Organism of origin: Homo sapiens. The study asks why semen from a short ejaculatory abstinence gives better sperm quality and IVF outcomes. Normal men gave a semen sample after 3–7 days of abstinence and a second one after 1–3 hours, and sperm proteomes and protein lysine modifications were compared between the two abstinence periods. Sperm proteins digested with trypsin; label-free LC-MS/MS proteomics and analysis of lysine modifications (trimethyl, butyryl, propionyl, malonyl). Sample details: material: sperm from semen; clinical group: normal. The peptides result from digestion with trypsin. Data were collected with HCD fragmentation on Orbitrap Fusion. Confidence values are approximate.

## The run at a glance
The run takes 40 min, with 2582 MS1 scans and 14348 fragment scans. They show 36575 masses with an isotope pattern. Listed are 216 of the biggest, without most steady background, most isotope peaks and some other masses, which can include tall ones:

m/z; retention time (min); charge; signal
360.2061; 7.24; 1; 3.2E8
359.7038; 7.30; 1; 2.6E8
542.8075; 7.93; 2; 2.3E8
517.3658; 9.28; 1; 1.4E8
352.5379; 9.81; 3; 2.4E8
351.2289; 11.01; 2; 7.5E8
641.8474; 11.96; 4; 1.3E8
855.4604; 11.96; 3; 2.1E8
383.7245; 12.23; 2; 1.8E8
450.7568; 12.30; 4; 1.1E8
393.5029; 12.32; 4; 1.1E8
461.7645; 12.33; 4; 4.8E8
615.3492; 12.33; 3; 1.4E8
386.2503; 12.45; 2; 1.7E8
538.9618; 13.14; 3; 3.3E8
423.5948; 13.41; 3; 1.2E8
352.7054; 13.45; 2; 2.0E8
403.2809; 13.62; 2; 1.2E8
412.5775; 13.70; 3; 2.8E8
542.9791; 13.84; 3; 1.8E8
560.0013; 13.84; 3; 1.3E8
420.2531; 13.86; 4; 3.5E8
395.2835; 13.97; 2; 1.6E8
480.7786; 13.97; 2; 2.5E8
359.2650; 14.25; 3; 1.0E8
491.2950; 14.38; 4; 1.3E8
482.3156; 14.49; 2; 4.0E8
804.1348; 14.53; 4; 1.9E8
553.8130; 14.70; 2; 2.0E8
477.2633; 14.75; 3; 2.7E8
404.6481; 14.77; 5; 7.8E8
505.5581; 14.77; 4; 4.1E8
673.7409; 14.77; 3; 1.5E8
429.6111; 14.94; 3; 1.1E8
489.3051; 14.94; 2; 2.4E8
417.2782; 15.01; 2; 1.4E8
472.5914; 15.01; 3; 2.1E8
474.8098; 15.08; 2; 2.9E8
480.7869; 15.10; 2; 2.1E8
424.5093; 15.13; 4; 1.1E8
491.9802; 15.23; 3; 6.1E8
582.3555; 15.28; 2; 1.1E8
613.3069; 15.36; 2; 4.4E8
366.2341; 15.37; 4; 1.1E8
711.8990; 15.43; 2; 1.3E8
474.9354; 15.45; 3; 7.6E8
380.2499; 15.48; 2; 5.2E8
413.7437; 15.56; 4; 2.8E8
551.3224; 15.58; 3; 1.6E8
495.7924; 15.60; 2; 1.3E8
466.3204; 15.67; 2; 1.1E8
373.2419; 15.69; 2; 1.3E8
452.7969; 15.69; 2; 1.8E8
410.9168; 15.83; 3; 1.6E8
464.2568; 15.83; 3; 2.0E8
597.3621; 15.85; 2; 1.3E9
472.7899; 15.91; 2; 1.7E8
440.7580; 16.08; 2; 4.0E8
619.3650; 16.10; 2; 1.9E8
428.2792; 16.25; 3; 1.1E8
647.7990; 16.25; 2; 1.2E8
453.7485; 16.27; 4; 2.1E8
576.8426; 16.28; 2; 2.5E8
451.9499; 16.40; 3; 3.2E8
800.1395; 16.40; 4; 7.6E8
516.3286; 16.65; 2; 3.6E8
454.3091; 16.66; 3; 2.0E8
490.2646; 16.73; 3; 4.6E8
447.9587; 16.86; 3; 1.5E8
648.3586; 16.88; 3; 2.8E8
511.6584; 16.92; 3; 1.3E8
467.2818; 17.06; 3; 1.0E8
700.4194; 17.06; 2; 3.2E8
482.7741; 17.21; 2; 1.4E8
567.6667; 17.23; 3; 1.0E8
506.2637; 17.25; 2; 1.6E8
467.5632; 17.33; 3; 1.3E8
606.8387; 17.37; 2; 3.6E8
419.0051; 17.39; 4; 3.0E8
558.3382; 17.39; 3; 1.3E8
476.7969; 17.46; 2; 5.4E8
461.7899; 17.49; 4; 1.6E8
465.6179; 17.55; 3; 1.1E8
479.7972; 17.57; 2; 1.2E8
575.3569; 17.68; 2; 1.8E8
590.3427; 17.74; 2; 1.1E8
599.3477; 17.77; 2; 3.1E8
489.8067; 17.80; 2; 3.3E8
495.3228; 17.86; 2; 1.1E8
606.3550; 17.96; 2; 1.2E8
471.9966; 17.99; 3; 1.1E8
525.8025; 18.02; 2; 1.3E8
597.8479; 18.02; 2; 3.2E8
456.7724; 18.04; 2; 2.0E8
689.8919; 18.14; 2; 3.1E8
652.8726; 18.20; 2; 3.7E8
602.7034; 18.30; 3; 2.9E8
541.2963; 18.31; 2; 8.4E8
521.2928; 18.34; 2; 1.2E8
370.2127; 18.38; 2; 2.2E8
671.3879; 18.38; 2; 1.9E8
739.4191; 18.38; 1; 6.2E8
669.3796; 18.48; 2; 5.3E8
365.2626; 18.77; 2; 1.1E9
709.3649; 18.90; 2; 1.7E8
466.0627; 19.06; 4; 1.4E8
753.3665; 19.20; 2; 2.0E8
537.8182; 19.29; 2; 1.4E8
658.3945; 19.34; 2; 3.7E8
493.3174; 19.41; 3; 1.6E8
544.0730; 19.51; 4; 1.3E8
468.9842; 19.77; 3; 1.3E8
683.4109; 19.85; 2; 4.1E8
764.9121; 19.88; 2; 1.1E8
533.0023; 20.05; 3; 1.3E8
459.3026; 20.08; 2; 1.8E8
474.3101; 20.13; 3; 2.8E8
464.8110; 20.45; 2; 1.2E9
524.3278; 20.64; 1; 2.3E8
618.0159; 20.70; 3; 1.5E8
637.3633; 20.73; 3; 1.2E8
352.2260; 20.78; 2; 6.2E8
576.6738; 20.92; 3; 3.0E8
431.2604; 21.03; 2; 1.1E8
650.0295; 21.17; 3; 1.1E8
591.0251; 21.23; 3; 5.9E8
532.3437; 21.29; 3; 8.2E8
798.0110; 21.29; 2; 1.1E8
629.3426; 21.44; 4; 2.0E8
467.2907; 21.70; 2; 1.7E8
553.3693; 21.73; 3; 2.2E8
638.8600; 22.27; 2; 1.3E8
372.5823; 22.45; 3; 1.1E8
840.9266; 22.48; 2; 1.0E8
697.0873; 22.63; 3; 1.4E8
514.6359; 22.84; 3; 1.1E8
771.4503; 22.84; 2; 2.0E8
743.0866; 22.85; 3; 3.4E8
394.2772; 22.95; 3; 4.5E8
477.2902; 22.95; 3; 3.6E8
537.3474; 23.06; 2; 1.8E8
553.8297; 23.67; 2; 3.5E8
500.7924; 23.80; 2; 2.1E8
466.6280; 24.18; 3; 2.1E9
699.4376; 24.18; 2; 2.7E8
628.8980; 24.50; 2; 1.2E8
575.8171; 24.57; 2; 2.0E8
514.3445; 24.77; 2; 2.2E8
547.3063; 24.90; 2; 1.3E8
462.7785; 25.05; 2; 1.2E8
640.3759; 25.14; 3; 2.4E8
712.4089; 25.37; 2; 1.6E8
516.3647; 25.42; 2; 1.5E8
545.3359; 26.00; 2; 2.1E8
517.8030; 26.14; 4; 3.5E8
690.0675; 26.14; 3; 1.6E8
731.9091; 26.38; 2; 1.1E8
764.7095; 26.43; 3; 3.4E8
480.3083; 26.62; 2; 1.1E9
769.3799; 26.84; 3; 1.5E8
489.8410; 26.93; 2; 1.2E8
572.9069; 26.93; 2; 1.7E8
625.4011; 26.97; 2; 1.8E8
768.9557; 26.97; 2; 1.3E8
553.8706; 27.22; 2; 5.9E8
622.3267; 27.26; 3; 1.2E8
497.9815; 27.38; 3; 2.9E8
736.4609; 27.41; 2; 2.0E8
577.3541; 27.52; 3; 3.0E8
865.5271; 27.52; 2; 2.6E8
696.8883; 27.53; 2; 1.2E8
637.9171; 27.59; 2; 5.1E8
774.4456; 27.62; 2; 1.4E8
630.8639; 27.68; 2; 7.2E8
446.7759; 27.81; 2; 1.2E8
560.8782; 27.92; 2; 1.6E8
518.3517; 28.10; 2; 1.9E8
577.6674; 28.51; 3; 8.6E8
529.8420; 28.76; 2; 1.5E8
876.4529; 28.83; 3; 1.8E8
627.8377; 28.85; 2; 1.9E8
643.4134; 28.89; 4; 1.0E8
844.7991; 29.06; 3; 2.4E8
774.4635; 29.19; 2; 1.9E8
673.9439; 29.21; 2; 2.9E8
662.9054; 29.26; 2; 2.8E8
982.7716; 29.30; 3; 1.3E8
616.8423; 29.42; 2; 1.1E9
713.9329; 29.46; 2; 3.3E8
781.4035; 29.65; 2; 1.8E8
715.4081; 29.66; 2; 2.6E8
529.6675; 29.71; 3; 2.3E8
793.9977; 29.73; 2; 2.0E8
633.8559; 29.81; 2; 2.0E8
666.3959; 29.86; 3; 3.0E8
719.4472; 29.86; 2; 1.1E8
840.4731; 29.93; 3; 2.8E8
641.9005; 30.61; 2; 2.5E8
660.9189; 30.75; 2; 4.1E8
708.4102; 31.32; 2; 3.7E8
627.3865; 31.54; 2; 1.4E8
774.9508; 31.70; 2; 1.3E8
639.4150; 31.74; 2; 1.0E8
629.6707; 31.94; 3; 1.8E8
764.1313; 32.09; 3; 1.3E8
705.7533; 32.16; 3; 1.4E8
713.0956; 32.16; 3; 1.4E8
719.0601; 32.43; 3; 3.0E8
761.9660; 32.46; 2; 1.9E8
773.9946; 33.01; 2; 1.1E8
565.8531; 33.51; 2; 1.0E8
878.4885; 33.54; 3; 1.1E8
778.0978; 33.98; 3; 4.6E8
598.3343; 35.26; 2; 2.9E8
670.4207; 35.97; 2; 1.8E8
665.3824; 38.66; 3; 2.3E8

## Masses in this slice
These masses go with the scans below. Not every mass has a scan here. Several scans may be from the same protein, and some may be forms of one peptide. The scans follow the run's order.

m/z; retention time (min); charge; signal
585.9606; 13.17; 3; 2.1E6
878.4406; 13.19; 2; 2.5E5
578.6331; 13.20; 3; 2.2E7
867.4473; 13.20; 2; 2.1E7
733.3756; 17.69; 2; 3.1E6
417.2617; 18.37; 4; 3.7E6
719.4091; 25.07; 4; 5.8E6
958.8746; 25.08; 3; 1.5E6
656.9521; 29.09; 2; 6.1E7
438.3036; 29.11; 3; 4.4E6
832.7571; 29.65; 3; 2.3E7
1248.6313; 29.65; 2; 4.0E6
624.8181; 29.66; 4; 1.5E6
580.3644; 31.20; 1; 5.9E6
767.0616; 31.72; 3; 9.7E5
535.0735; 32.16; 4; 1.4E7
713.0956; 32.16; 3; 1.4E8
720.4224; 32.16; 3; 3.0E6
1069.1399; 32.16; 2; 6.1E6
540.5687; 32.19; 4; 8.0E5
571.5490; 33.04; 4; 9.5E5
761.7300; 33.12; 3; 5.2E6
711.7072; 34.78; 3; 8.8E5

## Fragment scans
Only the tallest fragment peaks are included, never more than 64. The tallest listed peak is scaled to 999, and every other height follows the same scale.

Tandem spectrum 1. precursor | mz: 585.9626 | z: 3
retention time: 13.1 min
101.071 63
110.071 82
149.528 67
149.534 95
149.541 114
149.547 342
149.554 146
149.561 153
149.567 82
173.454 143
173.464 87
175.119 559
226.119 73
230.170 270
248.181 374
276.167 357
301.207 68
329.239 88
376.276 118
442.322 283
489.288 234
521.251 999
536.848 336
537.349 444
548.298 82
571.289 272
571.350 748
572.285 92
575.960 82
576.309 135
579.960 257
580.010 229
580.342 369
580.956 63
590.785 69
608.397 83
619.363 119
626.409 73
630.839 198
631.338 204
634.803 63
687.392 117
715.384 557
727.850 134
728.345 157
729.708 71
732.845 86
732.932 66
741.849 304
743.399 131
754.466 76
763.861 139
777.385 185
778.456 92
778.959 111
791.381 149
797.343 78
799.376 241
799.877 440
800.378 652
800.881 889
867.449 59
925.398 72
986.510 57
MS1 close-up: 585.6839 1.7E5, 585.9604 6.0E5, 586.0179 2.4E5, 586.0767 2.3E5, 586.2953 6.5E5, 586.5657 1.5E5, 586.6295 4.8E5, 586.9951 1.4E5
Rank 1: [TMT6plex]-ASTPEVQSEQSSVR + a sodium ion in place of a proton (+21.982 Da) (site open) - 25%
From: Sperm acrosome membrane-associated protein 1 (SPACA1, Q9HBV2), if the peptide is right
What each peak is: {"101.071": "Imm-Q", "175.119": "y1", "230.170": "cleaved tag", "301.207": "b1", "489.288": "b3", "521.251": "y9^2+", "576.309": "y5", "579.960": "parent-18^3+", "687.392": "a5", "715.384": "b5", "728.345": "y13^2+", "797.343": "y7-17", "925.398": "y8-17"}

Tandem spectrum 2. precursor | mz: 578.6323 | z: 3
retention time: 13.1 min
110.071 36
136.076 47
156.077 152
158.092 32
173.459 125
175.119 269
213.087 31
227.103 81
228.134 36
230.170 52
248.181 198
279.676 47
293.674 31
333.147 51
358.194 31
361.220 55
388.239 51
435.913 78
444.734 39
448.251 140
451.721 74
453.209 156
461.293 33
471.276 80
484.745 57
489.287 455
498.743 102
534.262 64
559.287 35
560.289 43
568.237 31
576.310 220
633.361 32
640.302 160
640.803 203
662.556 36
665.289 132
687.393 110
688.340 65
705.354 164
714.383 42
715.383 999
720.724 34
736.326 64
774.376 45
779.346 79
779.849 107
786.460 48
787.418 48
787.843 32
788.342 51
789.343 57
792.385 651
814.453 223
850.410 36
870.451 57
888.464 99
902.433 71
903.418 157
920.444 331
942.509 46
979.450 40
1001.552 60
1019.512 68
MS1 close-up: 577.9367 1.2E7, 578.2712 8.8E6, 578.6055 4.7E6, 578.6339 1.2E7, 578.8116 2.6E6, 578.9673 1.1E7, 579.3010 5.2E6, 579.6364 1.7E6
Rank 1: [TMT6plex]-ASTPEVQSEQSSVR - 99%
From: Sperm acrosome membrane-associated protein 1 (SPACA1, Q9HBV2)
What each peak is: {"158.092": "y1-17", "175.119": "y1", "227.103": "internal-PE", "228.134": "internal-VQ", "230.170": "cleaved tag", "361.220": "y3", "388.239": "b2", "448.251": "y4", "451.721": "y8-18^2+", "461.293": "a3", "471.276": "b3-18", "489.287": "b3", "559.287": "y5-17", "576.310": "y5", "687.393": "a5", "705.354": "y6", "715.383": "b5", "774.376": "y7-18", "786.460": "a6", "792.385": "y7", "814.453": "b6", "902.433": "y8-18", "903.418": "y8-17", "920.444": "y8", "942.509": "b7", "1019.512": "y9"}
Probable co-eluting peptide: [TMT6plex]-RYTC[Carbamidomethyl]GEAPDYDR (3+, m/z 577.94): y3 453.209, y4 568.237, y5 665.289, y6 736.326

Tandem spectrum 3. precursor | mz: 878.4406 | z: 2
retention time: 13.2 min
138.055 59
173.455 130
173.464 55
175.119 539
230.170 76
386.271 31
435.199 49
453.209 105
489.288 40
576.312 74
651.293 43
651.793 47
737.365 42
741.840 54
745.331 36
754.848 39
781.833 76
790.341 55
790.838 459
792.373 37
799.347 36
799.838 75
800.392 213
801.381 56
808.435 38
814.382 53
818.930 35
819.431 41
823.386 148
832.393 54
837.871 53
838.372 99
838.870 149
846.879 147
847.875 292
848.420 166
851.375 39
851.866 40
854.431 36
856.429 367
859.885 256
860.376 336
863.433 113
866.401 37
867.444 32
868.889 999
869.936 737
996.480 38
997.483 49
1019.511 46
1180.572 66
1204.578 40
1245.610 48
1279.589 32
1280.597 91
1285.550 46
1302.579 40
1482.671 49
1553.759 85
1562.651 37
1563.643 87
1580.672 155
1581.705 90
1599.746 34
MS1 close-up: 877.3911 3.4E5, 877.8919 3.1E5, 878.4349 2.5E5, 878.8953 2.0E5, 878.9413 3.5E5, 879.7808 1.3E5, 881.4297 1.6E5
Rank 1: [TMT6plex]-ASTPEVQSEQSSVR with a sodium ion in place of a proton (+21.982 Da) (unlocalised) - 35%
From: Sperm acrosome membrane-associated protein 1 (SPACA1, Q9HBV2), if the peptide is right
What each peak is: {"175.119": "y1", "230.170": "cleaved tag", "489.288": "b3", "576.312": "y5", "737.365": "b5", "869.936": "parent-17^2+", "1019.511": "y9", "1180.572": "b9", "1482.671": "b12"}

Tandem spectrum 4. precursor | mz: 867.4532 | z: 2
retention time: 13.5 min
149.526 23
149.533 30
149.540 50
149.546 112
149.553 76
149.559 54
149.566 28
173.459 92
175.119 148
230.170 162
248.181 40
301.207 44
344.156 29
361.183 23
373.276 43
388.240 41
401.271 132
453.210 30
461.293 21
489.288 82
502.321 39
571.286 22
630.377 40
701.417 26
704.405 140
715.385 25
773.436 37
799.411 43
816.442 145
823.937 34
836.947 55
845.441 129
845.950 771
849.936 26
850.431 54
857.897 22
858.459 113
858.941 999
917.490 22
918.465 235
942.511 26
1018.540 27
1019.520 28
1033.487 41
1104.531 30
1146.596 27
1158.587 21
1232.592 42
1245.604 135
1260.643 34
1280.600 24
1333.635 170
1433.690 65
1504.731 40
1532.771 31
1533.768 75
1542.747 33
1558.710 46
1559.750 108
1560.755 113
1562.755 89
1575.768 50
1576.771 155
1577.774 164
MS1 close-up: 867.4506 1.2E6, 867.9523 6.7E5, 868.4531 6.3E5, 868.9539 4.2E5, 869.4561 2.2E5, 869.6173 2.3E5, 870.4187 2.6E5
Same neutral mass as scan 2, at another charge and at about the same time. Shared peaks include that scan's b2, b3, b5, b7, y1 and y9.
Rank 1: [TMT6plex]-ASTPEVQSEQSSVR - 90%
From: Sperm acrosome membrane-associated protein 1 (SPACA1, Q9HBV2)
What each peak is: {"175.119": "y1", "230.170": "cleaved tag", "301.207": "b1", "388.240": "b2", "461.293": "a3", "489.288": "b3", "715.385": "b5", "858.941": "parent-17^2+", "942.511": "b7", "1019.520": "y9", "1158.587": "b9", "1245.604": "y11", "1433.690": "y13", "1542.747": "b13-17"}

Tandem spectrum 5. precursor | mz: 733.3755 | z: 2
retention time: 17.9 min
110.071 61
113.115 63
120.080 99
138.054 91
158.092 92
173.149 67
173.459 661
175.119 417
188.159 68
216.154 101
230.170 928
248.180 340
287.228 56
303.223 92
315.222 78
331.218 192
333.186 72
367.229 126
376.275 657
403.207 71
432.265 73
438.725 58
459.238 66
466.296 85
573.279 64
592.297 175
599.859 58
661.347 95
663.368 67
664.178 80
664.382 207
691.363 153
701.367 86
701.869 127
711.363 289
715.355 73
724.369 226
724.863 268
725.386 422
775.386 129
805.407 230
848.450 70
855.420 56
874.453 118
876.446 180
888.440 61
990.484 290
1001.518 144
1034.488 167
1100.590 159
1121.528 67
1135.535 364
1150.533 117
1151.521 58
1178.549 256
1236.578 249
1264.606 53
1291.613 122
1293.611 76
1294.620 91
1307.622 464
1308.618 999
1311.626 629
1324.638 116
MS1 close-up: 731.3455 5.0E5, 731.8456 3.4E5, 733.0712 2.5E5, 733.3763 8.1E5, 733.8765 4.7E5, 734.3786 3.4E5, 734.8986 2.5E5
Rank 1: [TMT6plex]-TTC[Carbamidomethyl]VNANMGIR - 99%
From: Neurobeachin-like protein 1 (NBEAL1, Q6ZS30)
What each peak is: {"158.092": "y1-17", "175.119": "y1", "230.170": "cleaved tag", "303.223": "a1", "331.218": "b1", "432.265": "b2", "459.238": "y4-17", "573.279": "y5-17", "592.297": "b3", "661.347": "y6", "663.368": "a4", "691.363": "b4", "724.369": "parent-18^2+", "724.863": "parent-17^2+", "775.386": "y7", "805.407": "b5", "848.450": "a6", "874.453": "y8", "876.446": "b6", "990.484": "b7", "1034.488": "y9", "1121.528": "b8", "1135.535": "y10", "1178.549": "b9"}

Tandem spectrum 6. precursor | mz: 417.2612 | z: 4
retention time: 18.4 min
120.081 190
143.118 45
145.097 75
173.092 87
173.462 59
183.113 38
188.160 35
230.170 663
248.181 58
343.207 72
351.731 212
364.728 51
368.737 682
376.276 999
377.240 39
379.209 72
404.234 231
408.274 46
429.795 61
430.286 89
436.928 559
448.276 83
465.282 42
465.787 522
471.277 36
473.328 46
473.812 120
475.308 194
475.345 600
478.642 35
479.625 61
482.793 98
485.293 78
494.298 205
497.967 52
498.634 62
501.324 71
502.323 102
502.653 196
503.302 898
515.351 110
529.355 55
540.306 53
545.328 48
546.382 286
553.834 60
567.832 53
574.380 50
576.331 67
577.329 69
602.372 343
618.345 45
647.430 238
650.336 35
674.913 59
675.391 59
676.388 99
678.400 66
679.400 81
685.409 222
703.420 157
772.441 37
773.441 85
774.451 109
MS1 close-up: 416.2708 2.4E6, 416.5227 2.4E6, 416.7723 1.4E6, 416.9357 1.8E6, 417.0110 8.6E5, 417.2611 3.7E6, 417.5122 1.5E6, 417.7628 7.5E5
Rank 1: [TMT6plex]-K[TMT6plex]DLDGFRK[TMT6plex] - 99%
From: UTP--glucose-1-phosphate uridylyltransferase (UGP2, Q16851)
What each peak is: {"120.081": "Imm-F", "230.170": "cleaved tag", "351.731": "b2^2+", "368.737": "y4^2+", "376.276": "y1", "408.274": "b3^2+", "465.787": "b4^2+", "482.793": "y6^2+", "485.293": "b5-18^2+", "494.298": "b5^2+", "515.351": "y2-17", "540.306": "y7^2+", "567.832": "b6^2+"}

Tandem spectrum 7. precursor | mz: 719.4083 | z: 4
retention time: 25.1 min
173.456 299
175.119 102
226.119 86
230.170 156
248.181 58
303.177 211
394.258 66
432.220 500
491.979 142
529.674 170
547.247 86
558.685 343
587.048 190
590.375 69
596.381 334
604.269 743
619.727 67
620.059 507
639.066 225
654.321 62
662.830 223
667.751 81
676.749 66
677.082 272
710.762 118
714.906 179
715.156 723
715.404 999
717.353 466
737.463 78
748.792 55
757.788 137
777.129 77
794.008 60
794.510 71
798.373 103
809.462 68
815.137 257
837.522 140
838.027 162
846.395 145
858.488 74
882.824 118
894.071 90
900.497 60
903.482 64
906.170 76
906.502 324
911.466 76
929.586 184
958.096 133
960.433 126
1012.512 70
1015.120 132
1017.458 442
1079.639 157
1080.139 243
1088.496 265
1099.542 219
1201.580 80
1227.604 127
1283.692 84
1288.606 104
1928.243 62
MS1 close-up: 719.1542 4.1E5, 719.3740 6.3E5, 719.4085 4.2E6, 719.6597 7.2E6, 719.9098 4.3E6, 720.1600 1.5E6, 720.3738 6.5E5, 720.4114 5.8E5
Rank 1: [TMT6plex]-AK[TMT6plex]ESLK[TMT6plex]ELSLAGNELGDEGAR - 99%
From: Ribonuclease inhibitor (RNH1, P13489)
What each peak is: {"175.119": "y1", "230.170": "cleaved tag", "303.177": "y3", "394.258": "b3^2+", "432.220": "y4", "491.979": "b7^3+", "529.674": "b8^3+", "547.247": "y5", "558.685": "b9^3+", "596.381": "b10^3+", "604.269": "y6", "620.059": "b11^3+", "639.066": "b12^3+", "677.082": "b13^3+", "714.906": "parent-18^4+", "715.156": "parent-17^4+", "715.404": "parent-17^4+ isotope", "717.353": "y7", "737.463": "b7^2+", "757.788": "b15^3+", "794.008": "b8^2+", "794.510": "b8^2+ isotope", "815.137": "b17^3+", "837.522": "b9^2+", "838.027": "b9^2+ isotope", "846.395": "y8", "894.071": "b10^2+", "929.586": "b11^2+", "958.096": "b12^2+", "960.433": "y9", "1015.120": "b13^2+", "1017.458": "y10", "1079.639": "b14^2+", "1080.139": "b14^2+ isotope", "1088.496": "y11", "1201.580": "y12", "1288.606": "y13"}

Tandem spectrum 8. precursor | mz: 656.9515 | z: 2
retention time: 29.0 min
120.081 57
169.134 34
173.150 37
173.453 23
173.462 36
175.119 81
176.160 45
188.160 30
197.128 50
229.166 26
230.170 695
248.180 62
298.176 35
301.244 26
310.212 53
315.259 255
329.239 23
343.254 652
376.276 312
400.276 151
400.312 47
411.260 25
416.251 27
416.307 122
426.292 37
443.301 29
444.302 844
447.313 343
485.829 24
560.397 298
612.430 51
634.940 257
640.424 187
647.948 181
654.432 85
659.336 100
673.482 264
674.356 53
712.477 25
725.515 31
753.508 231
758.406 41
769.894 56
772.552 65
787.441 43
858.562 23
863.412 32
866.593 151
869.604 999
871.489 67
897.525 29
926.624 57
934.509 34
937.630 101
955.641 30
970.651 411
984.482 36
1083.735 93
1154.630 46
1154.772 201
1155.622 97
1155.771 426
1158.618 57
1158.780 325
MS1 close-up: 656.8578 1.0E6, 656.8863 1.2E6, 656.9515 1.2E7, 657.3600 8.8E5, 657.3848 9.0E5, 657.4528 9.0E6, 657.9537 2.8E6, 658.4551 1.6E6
Rank 1: [TMT6plex]-LTPVLLAK[TMT6plex] - 99%
From: Dynactin subunit 2 (DCTN2, Q13561)
What each peak is: {"169.134": "internal-PV-28", "197.128": "internal-PV", "230.170": "cleaved tag", "298.176": "internal-TPV", "310.212": "internal-PVL", "315.259": "a1", "343.254": "b1", "376.276": "y1", "411.260": "internal-TPVL", "416.307": "a2", "426.292": "b2-18", "444.302": "b2", "447.313": "y2", "485.829": "y7^2+", "560.397": "y3", "612.430": "a4", "640.424": "b4", "647.948": "parent-18^2+", "673.482": "y4", "725.515": "a5", "753.508": "b5", "772.552": "y5", "866.593": "b6", "869.604": "y6", "937.630": "b7", "970.651": "y7"}

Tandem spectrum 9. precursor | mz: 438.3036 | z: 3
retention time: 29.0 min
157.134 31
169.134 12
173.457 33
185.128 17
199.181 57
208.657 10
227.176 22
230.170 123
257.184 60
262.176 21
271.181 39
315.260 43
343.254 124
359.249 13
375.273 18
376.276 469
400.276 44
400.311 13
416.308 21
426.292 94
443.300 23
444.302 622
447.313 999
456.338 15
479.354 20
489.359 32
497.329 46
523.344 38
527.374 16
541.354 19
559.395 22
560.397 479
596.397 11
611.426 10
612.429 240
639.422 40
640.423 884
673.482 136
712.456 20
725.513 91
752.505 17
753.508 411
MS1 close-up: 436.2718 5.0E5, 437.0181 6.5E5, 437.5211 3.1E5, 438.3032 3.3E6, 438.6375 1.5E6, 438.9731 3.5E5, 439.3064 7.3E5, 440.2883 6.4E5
Same neutral mass as scan 8, at another charge and at about the same time. Recurring here: scan 8's b1, b2, b4, b5, y1, y2, y3 and y4.
Rank 1: [TMT6plex]-LTPVLLAK[TMT6plex] - 99%
From: Dynactin subunit 2 (DCTN2, Q13561)
What each peak is: {"157.134": "internal-LA-28", "185.128": "internal-LA", "199.181": "internal-LL-28", "227.176": "internal-LL", "230.170": "cleaved tag", "315.260": "a1", "343.254": "b1", "359.249": "y1-17", "376.276": "y1", "416.308": "a2", "426.292": "b2-18", "444.302": "b2", "447.313": "y2", "523.344": "b3-18", "541.354": "b3", "560.397": "y3", "612.429": "a4", "640.423": "b4", "673.482": "y4", "725.513": "a5", "753.508": "b5"}

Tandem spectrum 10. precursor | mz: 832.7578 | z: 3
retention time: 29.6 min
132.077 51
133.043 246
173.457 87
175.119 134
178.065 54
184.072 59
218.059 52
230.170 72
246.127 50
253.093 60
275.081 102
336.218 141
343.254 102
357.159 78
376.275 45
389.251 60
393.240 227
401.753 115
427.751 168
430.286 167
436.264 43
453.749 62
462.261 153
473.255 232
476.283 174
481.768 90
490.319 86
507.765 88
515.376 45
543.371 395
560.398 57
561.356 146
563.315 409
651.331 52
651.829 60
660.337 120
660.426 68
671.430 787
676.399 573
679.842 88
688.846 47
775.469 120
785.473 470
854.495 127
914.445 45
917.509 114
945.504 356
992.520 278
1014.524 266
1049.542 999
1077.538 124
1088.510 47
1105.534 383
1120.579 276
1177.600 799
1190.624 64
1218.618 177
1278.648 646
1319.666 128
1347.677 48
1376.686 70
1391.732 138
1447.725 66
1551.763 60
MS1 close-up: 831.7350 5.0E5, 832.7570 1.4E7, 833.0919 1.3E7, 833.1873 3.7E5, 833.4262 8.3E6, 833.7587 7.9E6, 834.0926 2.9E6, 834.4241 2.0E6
Rank 1: [TMT6plex]-LSLQNC[Carbamidomethyl]C[Carbamidomethyl]LTGAGC[Carbamidomethyl]GVLSSTLR - 99%
From: Ribonuclease inhibitor (RNH1, P13489)
What each peak is: {"133.043": "Imm-C(cam)", "175.119": "y1", "218.059": "internal-GC[Carbamidomethyl]", "230.170": "cleaved tag", "275.081": "internal-NC[Carbamidomethyl]", "343.254": "b1", "389.251": "y3", "430.286": "b2", "476.283": "y4", "515.376": "a3", "543.371": "b3", "563.315": "y5", "671.430": "b4", "676.399": "y6", "775.469": "y7", "785.473": "b5", "917.509": "a6", "945.504": "b6", "992.520": "y9", "1049.542": "y10", "1077.538": "a7", "1088.510": "b7-17", "1105.534": "b7", "1120.579": "y11", "1177.600": "y12", "1190.624": "a8", "1218.618": "b8", "1278.648": "y13", "1319.666": "b9", "1376.686": "b10", "1391.732": "y14", "1447.725": "b11", "1551.763": "y15"}

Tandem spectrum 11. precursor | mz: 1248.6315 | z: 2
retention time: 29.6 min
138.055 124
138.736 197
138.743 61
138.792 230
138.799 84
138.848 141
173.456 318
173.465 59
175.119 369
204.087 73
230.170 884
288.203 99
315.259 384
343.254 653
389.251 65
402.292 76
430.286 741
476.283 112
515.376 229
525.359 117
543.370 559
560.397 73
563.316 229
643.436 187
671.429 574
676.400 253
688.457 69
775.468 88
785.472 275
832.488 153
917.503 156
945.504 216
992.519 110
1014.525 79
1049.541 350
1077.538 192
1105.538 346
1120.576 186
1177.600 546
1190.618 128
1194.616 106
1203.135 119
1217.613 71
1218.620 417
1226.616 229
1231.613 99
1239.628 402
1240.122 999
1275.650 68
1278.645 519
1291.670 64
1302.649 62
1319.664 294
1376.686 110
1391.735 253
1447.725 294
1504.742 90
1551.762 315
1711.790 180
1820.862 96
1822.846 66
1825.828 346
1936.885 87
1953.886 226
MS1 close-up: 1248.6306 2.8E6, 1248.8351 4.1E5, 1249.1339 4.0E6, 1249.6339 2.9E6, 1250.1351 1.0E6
Same neutral mass as scan 10, at another charge and at about the same time. Shared peaks include scan 10's y7, y9, y10, y11, y12, y13, y14 and y15.
Rank 1: [TMT6plex]-LSLQNC[Carbamidomethyl]C[Carbamidomethyl]LTGAGC[Carbamidomethyl]GVLSSTLR - 99%
From: Ribonuclease inhibitor (RNH1, P13489)
What each peak is: {"175.119": "y1", "230.170": "cleaved tag", "288.203": "y2", "315.259": "a1", "343.254": "b1", "389.251": "y3", "402.292": "a2", "430.286": "b2", "476.283": "y4", "515.376": "a3", "525.359": "b3-18", "543.370": "b3", "563.316": "y5", "643.436": "a4", "671.429": "b4", "676.400": "y6", "775.468": "y7", "785.472": "b5", "832.488": "y8", "917.503": "a6", "945.504": "b6", "992.519": "y9", "1049.541": "y10", "1077.538": "a7", "1105.538": "b7", "1120.576": "y11", "1177.600": "y12", "1190.618": "a8", "1218.620": "b8", "1239.628": "parent-18^2+", "1240.122": "parent-17^2+", "1278.645": "y13", "1291.670": "a9", "1302.649": "b9-17", "1319.664": "b9", "1376.686": "b10", "1391.735": "y14", "1447.725": "b11", "1504.742": "b12", "1551.762": "y15", "1711.790": "y16", "1820.862": "b15", "1825.828": "y17", "1953.886": "y18"}

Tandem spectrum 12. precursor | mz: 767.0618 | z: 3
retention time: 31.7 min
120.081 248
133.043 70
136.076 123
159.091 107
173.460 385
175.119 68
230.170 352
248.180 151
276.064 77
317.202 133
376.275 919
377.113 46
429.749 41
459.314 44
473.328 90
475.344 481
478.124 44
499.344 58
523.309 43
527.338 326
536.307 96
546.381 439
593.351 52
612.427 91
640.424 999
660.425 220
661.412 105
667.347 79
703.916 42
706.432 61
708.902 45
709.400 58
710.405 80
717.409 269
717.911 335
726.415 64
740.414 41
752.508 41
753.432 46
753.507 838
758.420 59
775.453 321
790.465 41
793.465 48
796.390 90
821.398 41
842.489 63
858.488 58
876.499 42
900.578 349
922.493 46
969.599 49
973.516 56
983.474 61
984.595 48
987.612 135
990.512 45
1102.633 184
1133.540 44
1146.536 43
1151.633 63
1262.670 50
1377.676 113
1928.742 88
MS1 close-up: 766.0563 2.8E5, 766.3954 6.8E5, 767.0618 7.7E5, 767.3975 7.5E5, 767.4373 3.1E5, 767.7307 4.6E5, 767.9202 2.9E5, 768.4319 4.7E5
Rank 1: [TMT6plex]-SPLIIFSDC[Carbamidomethyl]DM[Oxidation]N[Deamidated]NAVK[TMT6plex] - 60%; alternatively [TMT6plex]-SPLIIFSDC[Carbamidomethyl]DM[Oxidation]NN[Deamidated]AVK[TMT6plex] - 40%
From: 4-trimethylaminobutyraldehyde dehydrogenase (ALDH9A1, P49189)
What each peak is under the best match: {"120.081": "Imm-F", "133.043": "Imm-C(cam)", "230.170": "cleaved tag", "276.064": "internal-DC[Carbamidomethyl]", "317.202": "b1", "376.275": "y1", "377.113": "internal-M[Oxidation]N[Deamidated]N", "475.344": "y2", "478.124": "internal-SDC[Carbamidomethyl]D", "499.344": "a3", "527.338": "b3", "546.381": "y3", "612.427": "a4", "640.424": "b4", "660.425": "y4", "753.507": "b5", "758.420": "y5-17", "775.453": "y5", "858.488": "y6-64", "900.578": "b6", "922.493": "y6", "969.599": "b7-18", "973.516": "y7-64", "983.474": "y15-17^2+", "987.612": "b7", "1102.633": "b8", "1133.540": "y8-64", "1262.670": "b9"}

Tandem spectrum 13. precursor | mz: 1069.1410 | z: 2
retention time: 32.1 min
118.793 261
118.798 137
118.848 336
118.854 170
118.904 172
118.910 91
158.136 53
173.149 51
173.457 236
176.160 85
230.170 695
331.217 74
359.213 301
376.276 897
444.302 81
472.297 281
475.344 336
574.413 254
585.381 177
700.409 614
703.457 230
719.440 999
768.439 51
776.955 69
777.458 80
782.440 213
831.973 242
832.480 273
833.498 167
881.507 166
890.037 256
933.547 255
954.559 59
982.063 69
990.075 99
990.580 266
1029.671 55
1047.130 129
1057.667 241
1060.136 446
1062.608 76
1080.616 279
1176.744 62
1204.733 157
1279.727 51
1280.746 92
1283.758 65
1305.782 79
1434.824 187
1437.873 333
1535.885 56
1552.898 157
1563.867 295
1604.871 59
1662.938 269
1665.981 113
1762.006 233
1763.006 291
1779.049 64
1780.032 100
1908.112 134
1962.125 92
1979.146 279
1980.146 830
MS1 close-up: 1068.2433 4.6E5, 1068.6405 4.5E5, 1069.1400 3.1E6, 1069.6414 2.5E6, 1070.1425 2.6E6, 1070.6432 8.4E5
Rank 1: [TMT6plex]-EILDK[TMT6plex]FTEEVVK[TMT6plex] - 99%
From: 4-trimethylaminobutyraldehyde dehydrogenase (ALDH9A1, P49189)
What each peak is: {"230.170": "cleaved tag", "331.217": "a1", "359.213": "b1", "376.276": "y1", "444.302": "a2", "472.297": "b2", "475.344": "y2", "574.413": "y3", "585.381": "b3", "700.409": "b4", "703.457": "y4", "719.440": "y8^2+", "768.439": "y9-17^2+", "776.955": "y9^2+", "777.458": "y9^2+ isotope", "782.440": "b9^2+", "831.973": "b10^2+", "832.480": "b10^2+ isotope", "833.498": "y10^2+", "881.507": "b11^2+", "890.037": "y11^2+", "933.547": "y6", "1029.671": "a5", "1057.667": "b5", "1060.136": "parent-18^2+", "1062.608": "y7-18", "1080.616": "y7", "1176.744": "a6", "1204.733": "b6", "1305.782": "b7", "1434.824": "b8", "1437.873": "y8", "1535.885": "y9-17", "1552.898": "y9", "1563.867": "b9", "1662.938": "b10", "1665.981": "y10", "1762.006": "b11", "1763.006": "b11 isotope"}

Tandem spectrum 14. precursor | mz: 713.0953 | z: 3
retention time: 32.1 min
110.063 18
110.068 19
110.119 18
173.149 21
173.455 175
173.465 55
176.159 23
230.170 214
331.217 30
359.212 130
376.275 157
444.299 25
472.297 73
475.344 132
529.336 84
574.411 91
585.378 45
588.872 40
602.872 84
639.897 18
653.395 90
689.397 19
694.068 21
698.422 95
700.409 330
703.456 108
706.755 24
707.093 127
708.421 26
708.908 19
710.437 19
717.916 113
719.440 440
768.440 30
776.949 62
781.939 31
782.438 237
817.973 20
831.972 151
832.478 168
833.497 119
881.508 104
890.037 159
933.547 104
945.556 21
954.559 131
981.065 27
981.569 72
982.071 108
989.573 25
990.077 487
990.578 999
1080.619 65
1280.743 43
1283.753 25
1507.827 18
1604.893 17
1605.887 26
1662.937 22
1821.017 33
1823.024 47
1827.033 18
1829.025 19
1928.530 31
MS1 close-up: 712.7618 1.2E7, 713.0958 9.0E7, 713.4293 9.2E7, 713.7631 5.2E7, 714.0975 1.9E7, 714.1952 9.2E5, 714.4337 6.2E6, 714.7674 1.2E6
The same neutral mass as scan 13, at another charge and at about the same time. Shared peaks include scan 13's y3, y4, y6, y7, y8^2+, y9^2+, y10^2+ and y11^2+.
Rank 1: [TMT6plex]-EILDK[TMT6plex]FTEEVVK[TMT6plex] - 99%
From: 4-trimethylaminobutyraldehyde dehydrogenase (ALDH9A1, P49189)
What each peak is: {"230.170": "cleaved tag", "331.217": "a1", "359.212": "b1", "376.275": "y1", "444.299": "a2", "472.297": "b2", "475.344": "y2", "529.336": "b5^2+", "574.411": "y3", "585.378": "b3", "602.872": "b6^2+", "653.395": "b7^2+", "700.409": "b4", "703.456": "y4", "707.093": "parent-18^3+", "708.908": "b8-18^2+", "710.437": "y8-18^2+", "717.916": "b8^2+", "719.440": "y8^2+", "768.440": "y9-17^2+", "776.949": "y9^2+", "782.438": "b9^2+", "831.972": "b10^2+", "832.478": "b10^2+ isotope", "833.497": "y10^2+", "881.508": "b11^2+", "890.037": "y11^2+", "933.547": "y6", "1080.619": "y7", "1662.937": "b10"}

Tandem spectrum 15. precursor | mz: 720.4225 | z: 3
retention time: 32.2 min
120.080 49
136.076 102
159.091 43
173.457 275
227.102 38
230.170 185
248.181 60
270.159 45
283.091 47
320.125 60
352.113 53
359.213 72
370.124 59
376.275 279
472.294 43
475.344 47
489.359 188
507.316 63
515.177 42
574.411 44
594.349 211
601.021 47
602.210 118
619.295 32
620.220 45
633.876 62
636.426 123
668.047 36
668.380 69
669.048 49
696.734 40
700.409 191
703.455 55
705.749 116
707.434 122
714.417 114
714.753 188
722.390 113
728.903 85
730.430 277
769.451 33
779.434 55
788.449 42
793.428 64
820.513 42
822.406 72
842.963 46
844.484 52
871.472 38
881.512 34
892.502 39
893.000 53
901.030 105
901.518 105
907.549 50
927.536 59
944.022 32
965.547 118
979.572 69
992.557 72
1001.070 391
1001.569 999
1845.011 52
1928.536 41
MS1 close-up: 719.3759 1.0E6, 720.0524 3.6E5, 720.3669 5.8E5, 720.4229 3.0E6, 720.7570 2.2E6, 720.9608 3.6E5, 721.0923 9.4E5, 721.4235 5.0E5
Against scan 13, this peptide measures about 21.98 Da heavier. Shared peaks include scan 13's b1, b2, b4, y1, y2, y3 and y4. Shifted by that mass, divided by the ion's charge: that scan's b9^2+ to 793.428, b10^2+ to 842.963, b11^2+ to 892.502, y8^2+ to 730.430, y10^2+ to 844.484.
Rank 1: [TMT6plex]-EILDK[TMT6plex]FTEEVVK[TMT6plex] and a sodium ion in place of a proton (+21.982 Da), position not fixed by the fragments - 90%
From: 4-trimethylaminobutyraldehyde dehydrogenase (ALDH9A1, P49189)
What each peak is: {"120.080": "Imm-F", "230.170": "cleaved tag", "359.213": "b1", "376.275": "y1", "472.294": "b2", "475.344": "y2", "574.411": "y3", "601.021": "y11^3+", "700.409": "b4", "703.455": "y4", "714.417": "parent-18^3+", "714.753": "parent-17^3+", "728.903": "b8^2+", "730.430": "y8^2+", "779.434": "y9-17^2+", "793.428": "b9^2+", "842.963": "b10^2+", "844.484": "y10^2+", "892.502": "b11^2+", "893.000": "b11^2+ isotope", "901.030": "y11^2+"}

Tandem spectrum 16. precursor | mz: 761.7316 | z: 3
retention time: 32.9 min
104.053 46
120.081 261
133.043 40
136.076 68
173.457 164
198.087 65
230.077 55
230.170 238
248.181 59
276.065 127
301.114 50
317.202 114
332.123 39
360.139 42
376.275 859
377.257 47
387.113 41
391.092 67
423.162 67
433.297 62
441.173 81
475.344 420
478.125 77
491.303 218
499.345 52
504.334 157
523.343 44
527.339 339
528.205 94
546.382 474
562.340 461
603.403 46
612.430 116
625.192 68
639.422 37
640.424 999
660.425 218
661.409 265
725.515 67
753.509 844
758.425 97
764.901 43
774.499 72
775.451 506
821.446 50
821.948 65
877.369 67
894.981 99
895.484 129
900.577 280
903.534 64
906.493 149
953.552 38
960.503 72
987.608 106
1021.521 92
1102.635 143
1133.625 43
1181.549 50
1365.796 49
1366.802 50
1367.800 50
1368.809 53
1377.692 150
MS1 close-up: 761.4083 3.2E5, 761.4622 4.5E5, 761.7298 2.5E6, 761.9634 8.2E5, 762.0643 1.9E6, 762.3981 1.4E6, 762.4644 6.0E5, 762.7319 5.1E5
Rank 1: [TMT6plex]-SPLIIFSDC[Carbamidomethyl]DMNN[Deamidated]AVK[TMT6plex] - 75%; alternatively [TMT6plex]-SPLIIFSDC[Carbamidomethyl]DMN[Deamidated]NAVK[TMT6plex] - 25%
From: 4-trimethylaminobutyraldehyde dehydrogenase (ALDH9A1, P49189)
What each peak is under the best match: {"104.053": "Imm-M", "120.081": "Imm-F", "133.043": "Imm-C(cam)", "230.077": "internal-NN[Deamidated]", "230.170": "cleaved tag", "276.065": "internal-DC[Carbamidomethyl]", "301.114": "internal-NN[Deamidated]A", "317.202": "b1", "376.275": "y1", "391.092": "internal-DC[Carbamidomethyl]D", "475.344": "y2", "478.125": "internal-SDC[Carbamidomethyl]D", "499.345": "a3", "527.339": "b3", "546.382": "y3", "612.430": "a4", "640.424": "b4", "661.409": "y4", "725.515": "a5", "753.509": "b5", "758.425": "y5-17", "775.451": "y5", "900.577": "b6", "906.493": "y6", "987.608": "b7", "1021.521": "y7", "1102.635": "b8", "1181.549": "y8", "1377.692": "b10"}

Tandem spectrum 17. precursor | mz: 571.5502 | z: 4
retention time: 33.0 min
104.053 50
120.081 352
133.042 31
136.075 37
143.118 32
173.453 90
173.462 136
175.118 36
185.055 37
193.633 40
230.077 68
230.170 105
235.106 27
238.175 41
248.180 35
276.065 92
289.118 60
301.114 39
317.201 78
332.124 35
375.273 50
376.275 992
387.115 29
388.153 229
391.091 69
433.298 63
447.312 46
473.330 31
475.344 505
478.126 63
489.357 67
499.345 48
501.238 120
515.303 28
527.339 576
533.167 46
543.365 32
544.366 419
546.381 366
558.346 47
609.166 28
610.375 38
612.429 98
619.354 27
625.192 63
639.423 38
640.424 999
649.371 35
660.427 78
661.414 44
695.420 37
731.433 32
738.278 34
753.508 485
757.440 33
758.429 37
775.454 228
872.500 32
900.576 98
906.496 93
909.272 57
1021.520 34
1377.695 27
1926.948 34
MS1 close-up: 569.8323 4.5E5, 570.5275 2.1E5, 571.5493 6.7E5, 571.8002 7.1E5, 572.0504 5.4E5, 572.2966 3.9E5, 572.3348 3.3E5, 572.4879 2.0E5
Rank 1: [TMT6plex]-SPLIIFSDC[Carbamidomethyl]DMNN[Deamidated]AVK[TMT6plex] - 55%; alternatively [TMT6plex]-SPLIIFSDC[Carbamidomethyl]DMN[Deamidated]NAVK[TMT6plex] - 40%
From: 4-trimethylaminobutyraldehyde dehydrogenase (ALDH9A1, P49189)
What each peak is under the best match: {"104.053": "Imm-M", "120.081": "Imm-F", "133.042": "Imm-C(cam)", "230.077": "internal-NN[Deamidated]", "230.170": "cleaved tag", "235.106": "internal-FS", "238.175": "y2^2+", "276.065": "internal-DC[Carbamidomethyl]", "301.114": "internal-NN[Deamidated]A", "317.201": "b1", "376.275": "y1", "391.091": "internal-DC[Carbamidomethyl]D", "475.344": "y2", "478.126": "internal-SDC[Carbamidomethyl]D", "499.345": "a3", "527.339": "b3", "546.381": "y3", "612.429": "a4", "640.424": "b4", "661.414": "y4", "753.508": "b5", "758.429": "y5-17", "775.454": "y5", "900.576": "b6", "906.496": "y6", "1021.520": "y7", "1377.695": "b10"}

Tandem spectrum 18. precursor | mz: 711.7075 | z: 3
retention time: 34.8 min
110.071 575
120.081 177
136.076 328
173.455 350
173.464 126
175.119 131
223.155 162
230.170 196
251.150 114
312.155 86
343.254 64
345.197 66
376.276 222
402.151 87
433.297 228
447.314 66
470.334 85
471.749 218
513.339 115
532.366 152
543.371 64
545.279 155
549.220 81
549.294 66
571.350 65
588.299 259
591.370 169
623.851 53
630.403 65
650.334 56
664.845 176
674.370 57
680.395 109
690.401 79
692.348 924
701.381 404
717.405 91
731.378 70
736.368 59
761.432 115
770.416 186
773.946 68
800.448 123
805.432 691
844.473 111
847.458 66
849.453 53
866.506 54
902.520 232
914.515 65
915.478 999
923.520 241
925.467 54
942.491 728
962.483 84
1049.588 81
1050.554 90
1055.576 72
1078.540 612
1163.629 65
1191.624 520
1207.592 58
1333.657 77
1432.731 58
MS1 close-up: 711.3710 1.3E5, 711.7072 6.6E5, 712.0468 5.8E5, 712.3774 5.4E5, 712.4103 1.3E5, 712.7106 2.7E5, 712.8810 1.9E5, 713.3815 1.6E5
Rank 1: [TMT6plex]-DGWIVDYIHIFGQGQR - 99%
From: Sperm microtubule associated protein 1 (SPMAP1, A8MV24)
What each peak is: {"110.071": "Imm-H", "120.081": "Imm-F", "136.076": "Imm-Y", "175.119": "y1", "223.155": "internal-IH-28", "230.170": "cleaved tag", "251.150": "internal-IH", "345.197": "b1", "471.749": "y8^2+", "545.279": "y5", "588.299": "b3", "664.845": "b9^2+", "692.348": "y6", "701.381": "b4", "800.448": "b5", "805.432": "y7", "915.478": "b6", "925.467": "y8-17", "942.491": "y8", "1055.576": "y9", "1078.540": "b7", "1163.629": "a8", "1191.624": "b8", "1333.657": "y11", "1432.731": "y12"}

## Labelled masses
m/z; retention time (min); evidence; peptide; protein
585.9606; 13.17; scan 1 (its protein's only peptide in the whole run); [TMT6plex]-ASTPEVQSEQSSVR + a sodium ion in place of a proton (+21.982 Da) (site open) (only a guess); SPACA1, if the peptide is right (rests on one peptide)
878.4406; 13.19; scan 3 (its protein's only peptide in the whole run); [TMT6plex]-ASTPEVQSEQSSVR with a sodium ion in place of a proton (+21.982 Da) (unlocalised) (only a guess); SPACA1, if the peptide is right (rests on one peptide)
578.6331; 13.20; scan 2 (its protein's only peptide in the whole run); [TMT6plex]-ASTPEVQSEQSSVR; SPACA1 (rests on one peptide)
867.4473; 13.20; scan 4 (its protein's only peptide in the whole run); [TMT6plex]-ASTPEVQSEQSSVR; SPACA1 (rests on one peptide)
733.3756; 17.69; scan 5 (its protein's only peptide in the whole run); [TMT6plex]-TTC[Carbamidomethyl]VNANMGIR; NBEAL1 (rests on one peptide)
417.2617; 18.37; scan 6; [TMT6plex]-K[TMT6plex]DLDGFRK[TMT6plex]; UGP2
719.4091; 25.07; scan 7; [TMT6plex]-AK[TMT6plex]ESLK[TMT6plex]ELSLAGNELGDEGAR; RNH1
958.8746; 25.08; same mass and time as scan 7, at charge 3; [TMT6plex]-AK[TMT6plex]ESLK[TMT6plex]ELSLAGNELGDEGAR; RNH1
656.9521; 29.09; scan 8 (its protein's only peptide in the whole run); [TMT6plex]-LTPVLLAK[TMT6plex]; DCTN2 (rests on one peptide)
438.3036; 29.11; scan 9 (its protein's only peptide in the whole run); [TMT6plex]-LTPVLLAK[TMT6plex]; DCTN2 (rests on one peptide)
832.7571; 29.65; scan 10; [TMT6plex]-LSLQNC[Carbamidomethyl]C[Carbamidomethyl]LTGAGC[Carbamidomethyl]GVLSSTLR; RNH1
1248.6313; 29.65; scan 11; [TMT6plex]-LSLQNC[Carbamidomethyl]C[Carbamidomethyl]LTGAGC[Carbamidomethyl]GVLSSTLR; RNH1
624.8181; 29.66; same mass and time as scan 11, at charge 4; [TMT6plex]-LSLQNC[Carbamidomethyl]C[Carbamidomethyl]LTGAGC[Carbamidomethyl]GVLSSTLR; RNH1
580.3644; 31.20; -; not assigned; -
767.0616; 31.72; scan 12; [TMT6plex]-SPLIIFSDC[Carbamidomethyl]DM[Oxidation]N[Deamidated]NAVK[TMT6plex] (site uncertain); ALDH9A1
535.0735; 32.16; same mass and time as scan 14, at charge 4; [TMT6plex]-EILDK[TMT6plex]FTEEVVK[TMT6plex]; ALDH9A1
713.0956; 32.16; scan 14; [TMT6plex]-EILDK[TMT6plex]FTEEVVK[TMT6plex]; ALDH9A1
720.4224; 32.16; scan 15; [TMT6plex]-EILDK[TMT6plex]FTEEVVK[TMT6plex] and a sodium ion in place of a proton (+21.982 Da), position not fixed by the fragments; ALDH9A1
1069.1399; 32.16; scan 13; [TMT6plex]-EILDK[TMT6plex]FTEEVVK[TMT6plex]; ALDH9A1
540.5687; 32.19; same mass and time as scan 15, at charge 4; [TMT6plex]-EILDK[TMT6plex]FTEEVVK[TMT6plex] and a sodium ion in place of a proton (+21.982 Da), position not fixed by the fragments; ALDH9A1
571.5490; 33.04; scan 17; [TMT6plex]-SPLIIFSDC[Carbamidomethyl]DMNN[Deamidated]AVK[TMT6plex] (site uncertain); ALDH9A1
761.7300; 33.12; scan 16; [TMT6plex]-SPLIIFSDC[Carbamidomethyl]DMNN[Deamidated]AVK[TMT6plex] (site uncertain); ALDH9A1
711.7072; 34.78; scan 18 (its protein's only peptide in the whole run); [TMT6plex]-DGWIVDYIHIFGQGQR; SPMAP1 (rests on one peptide)

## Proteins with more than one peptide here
- Scans 7, 10 and 11: 2 peptides of Ribonuclease inhibitor (RNH1, P13489). These scans cover residues 90-110 and 282-302 of its 461 residues.
- Scans 12, 13, 14, 15, 16 and 17: 2 peptides of 4-trimethylaminobutyraldehyde dehydrogenase (ALDH9A1, P49189). These scans cover residues 259-274 and 299-310 of its 494 residues.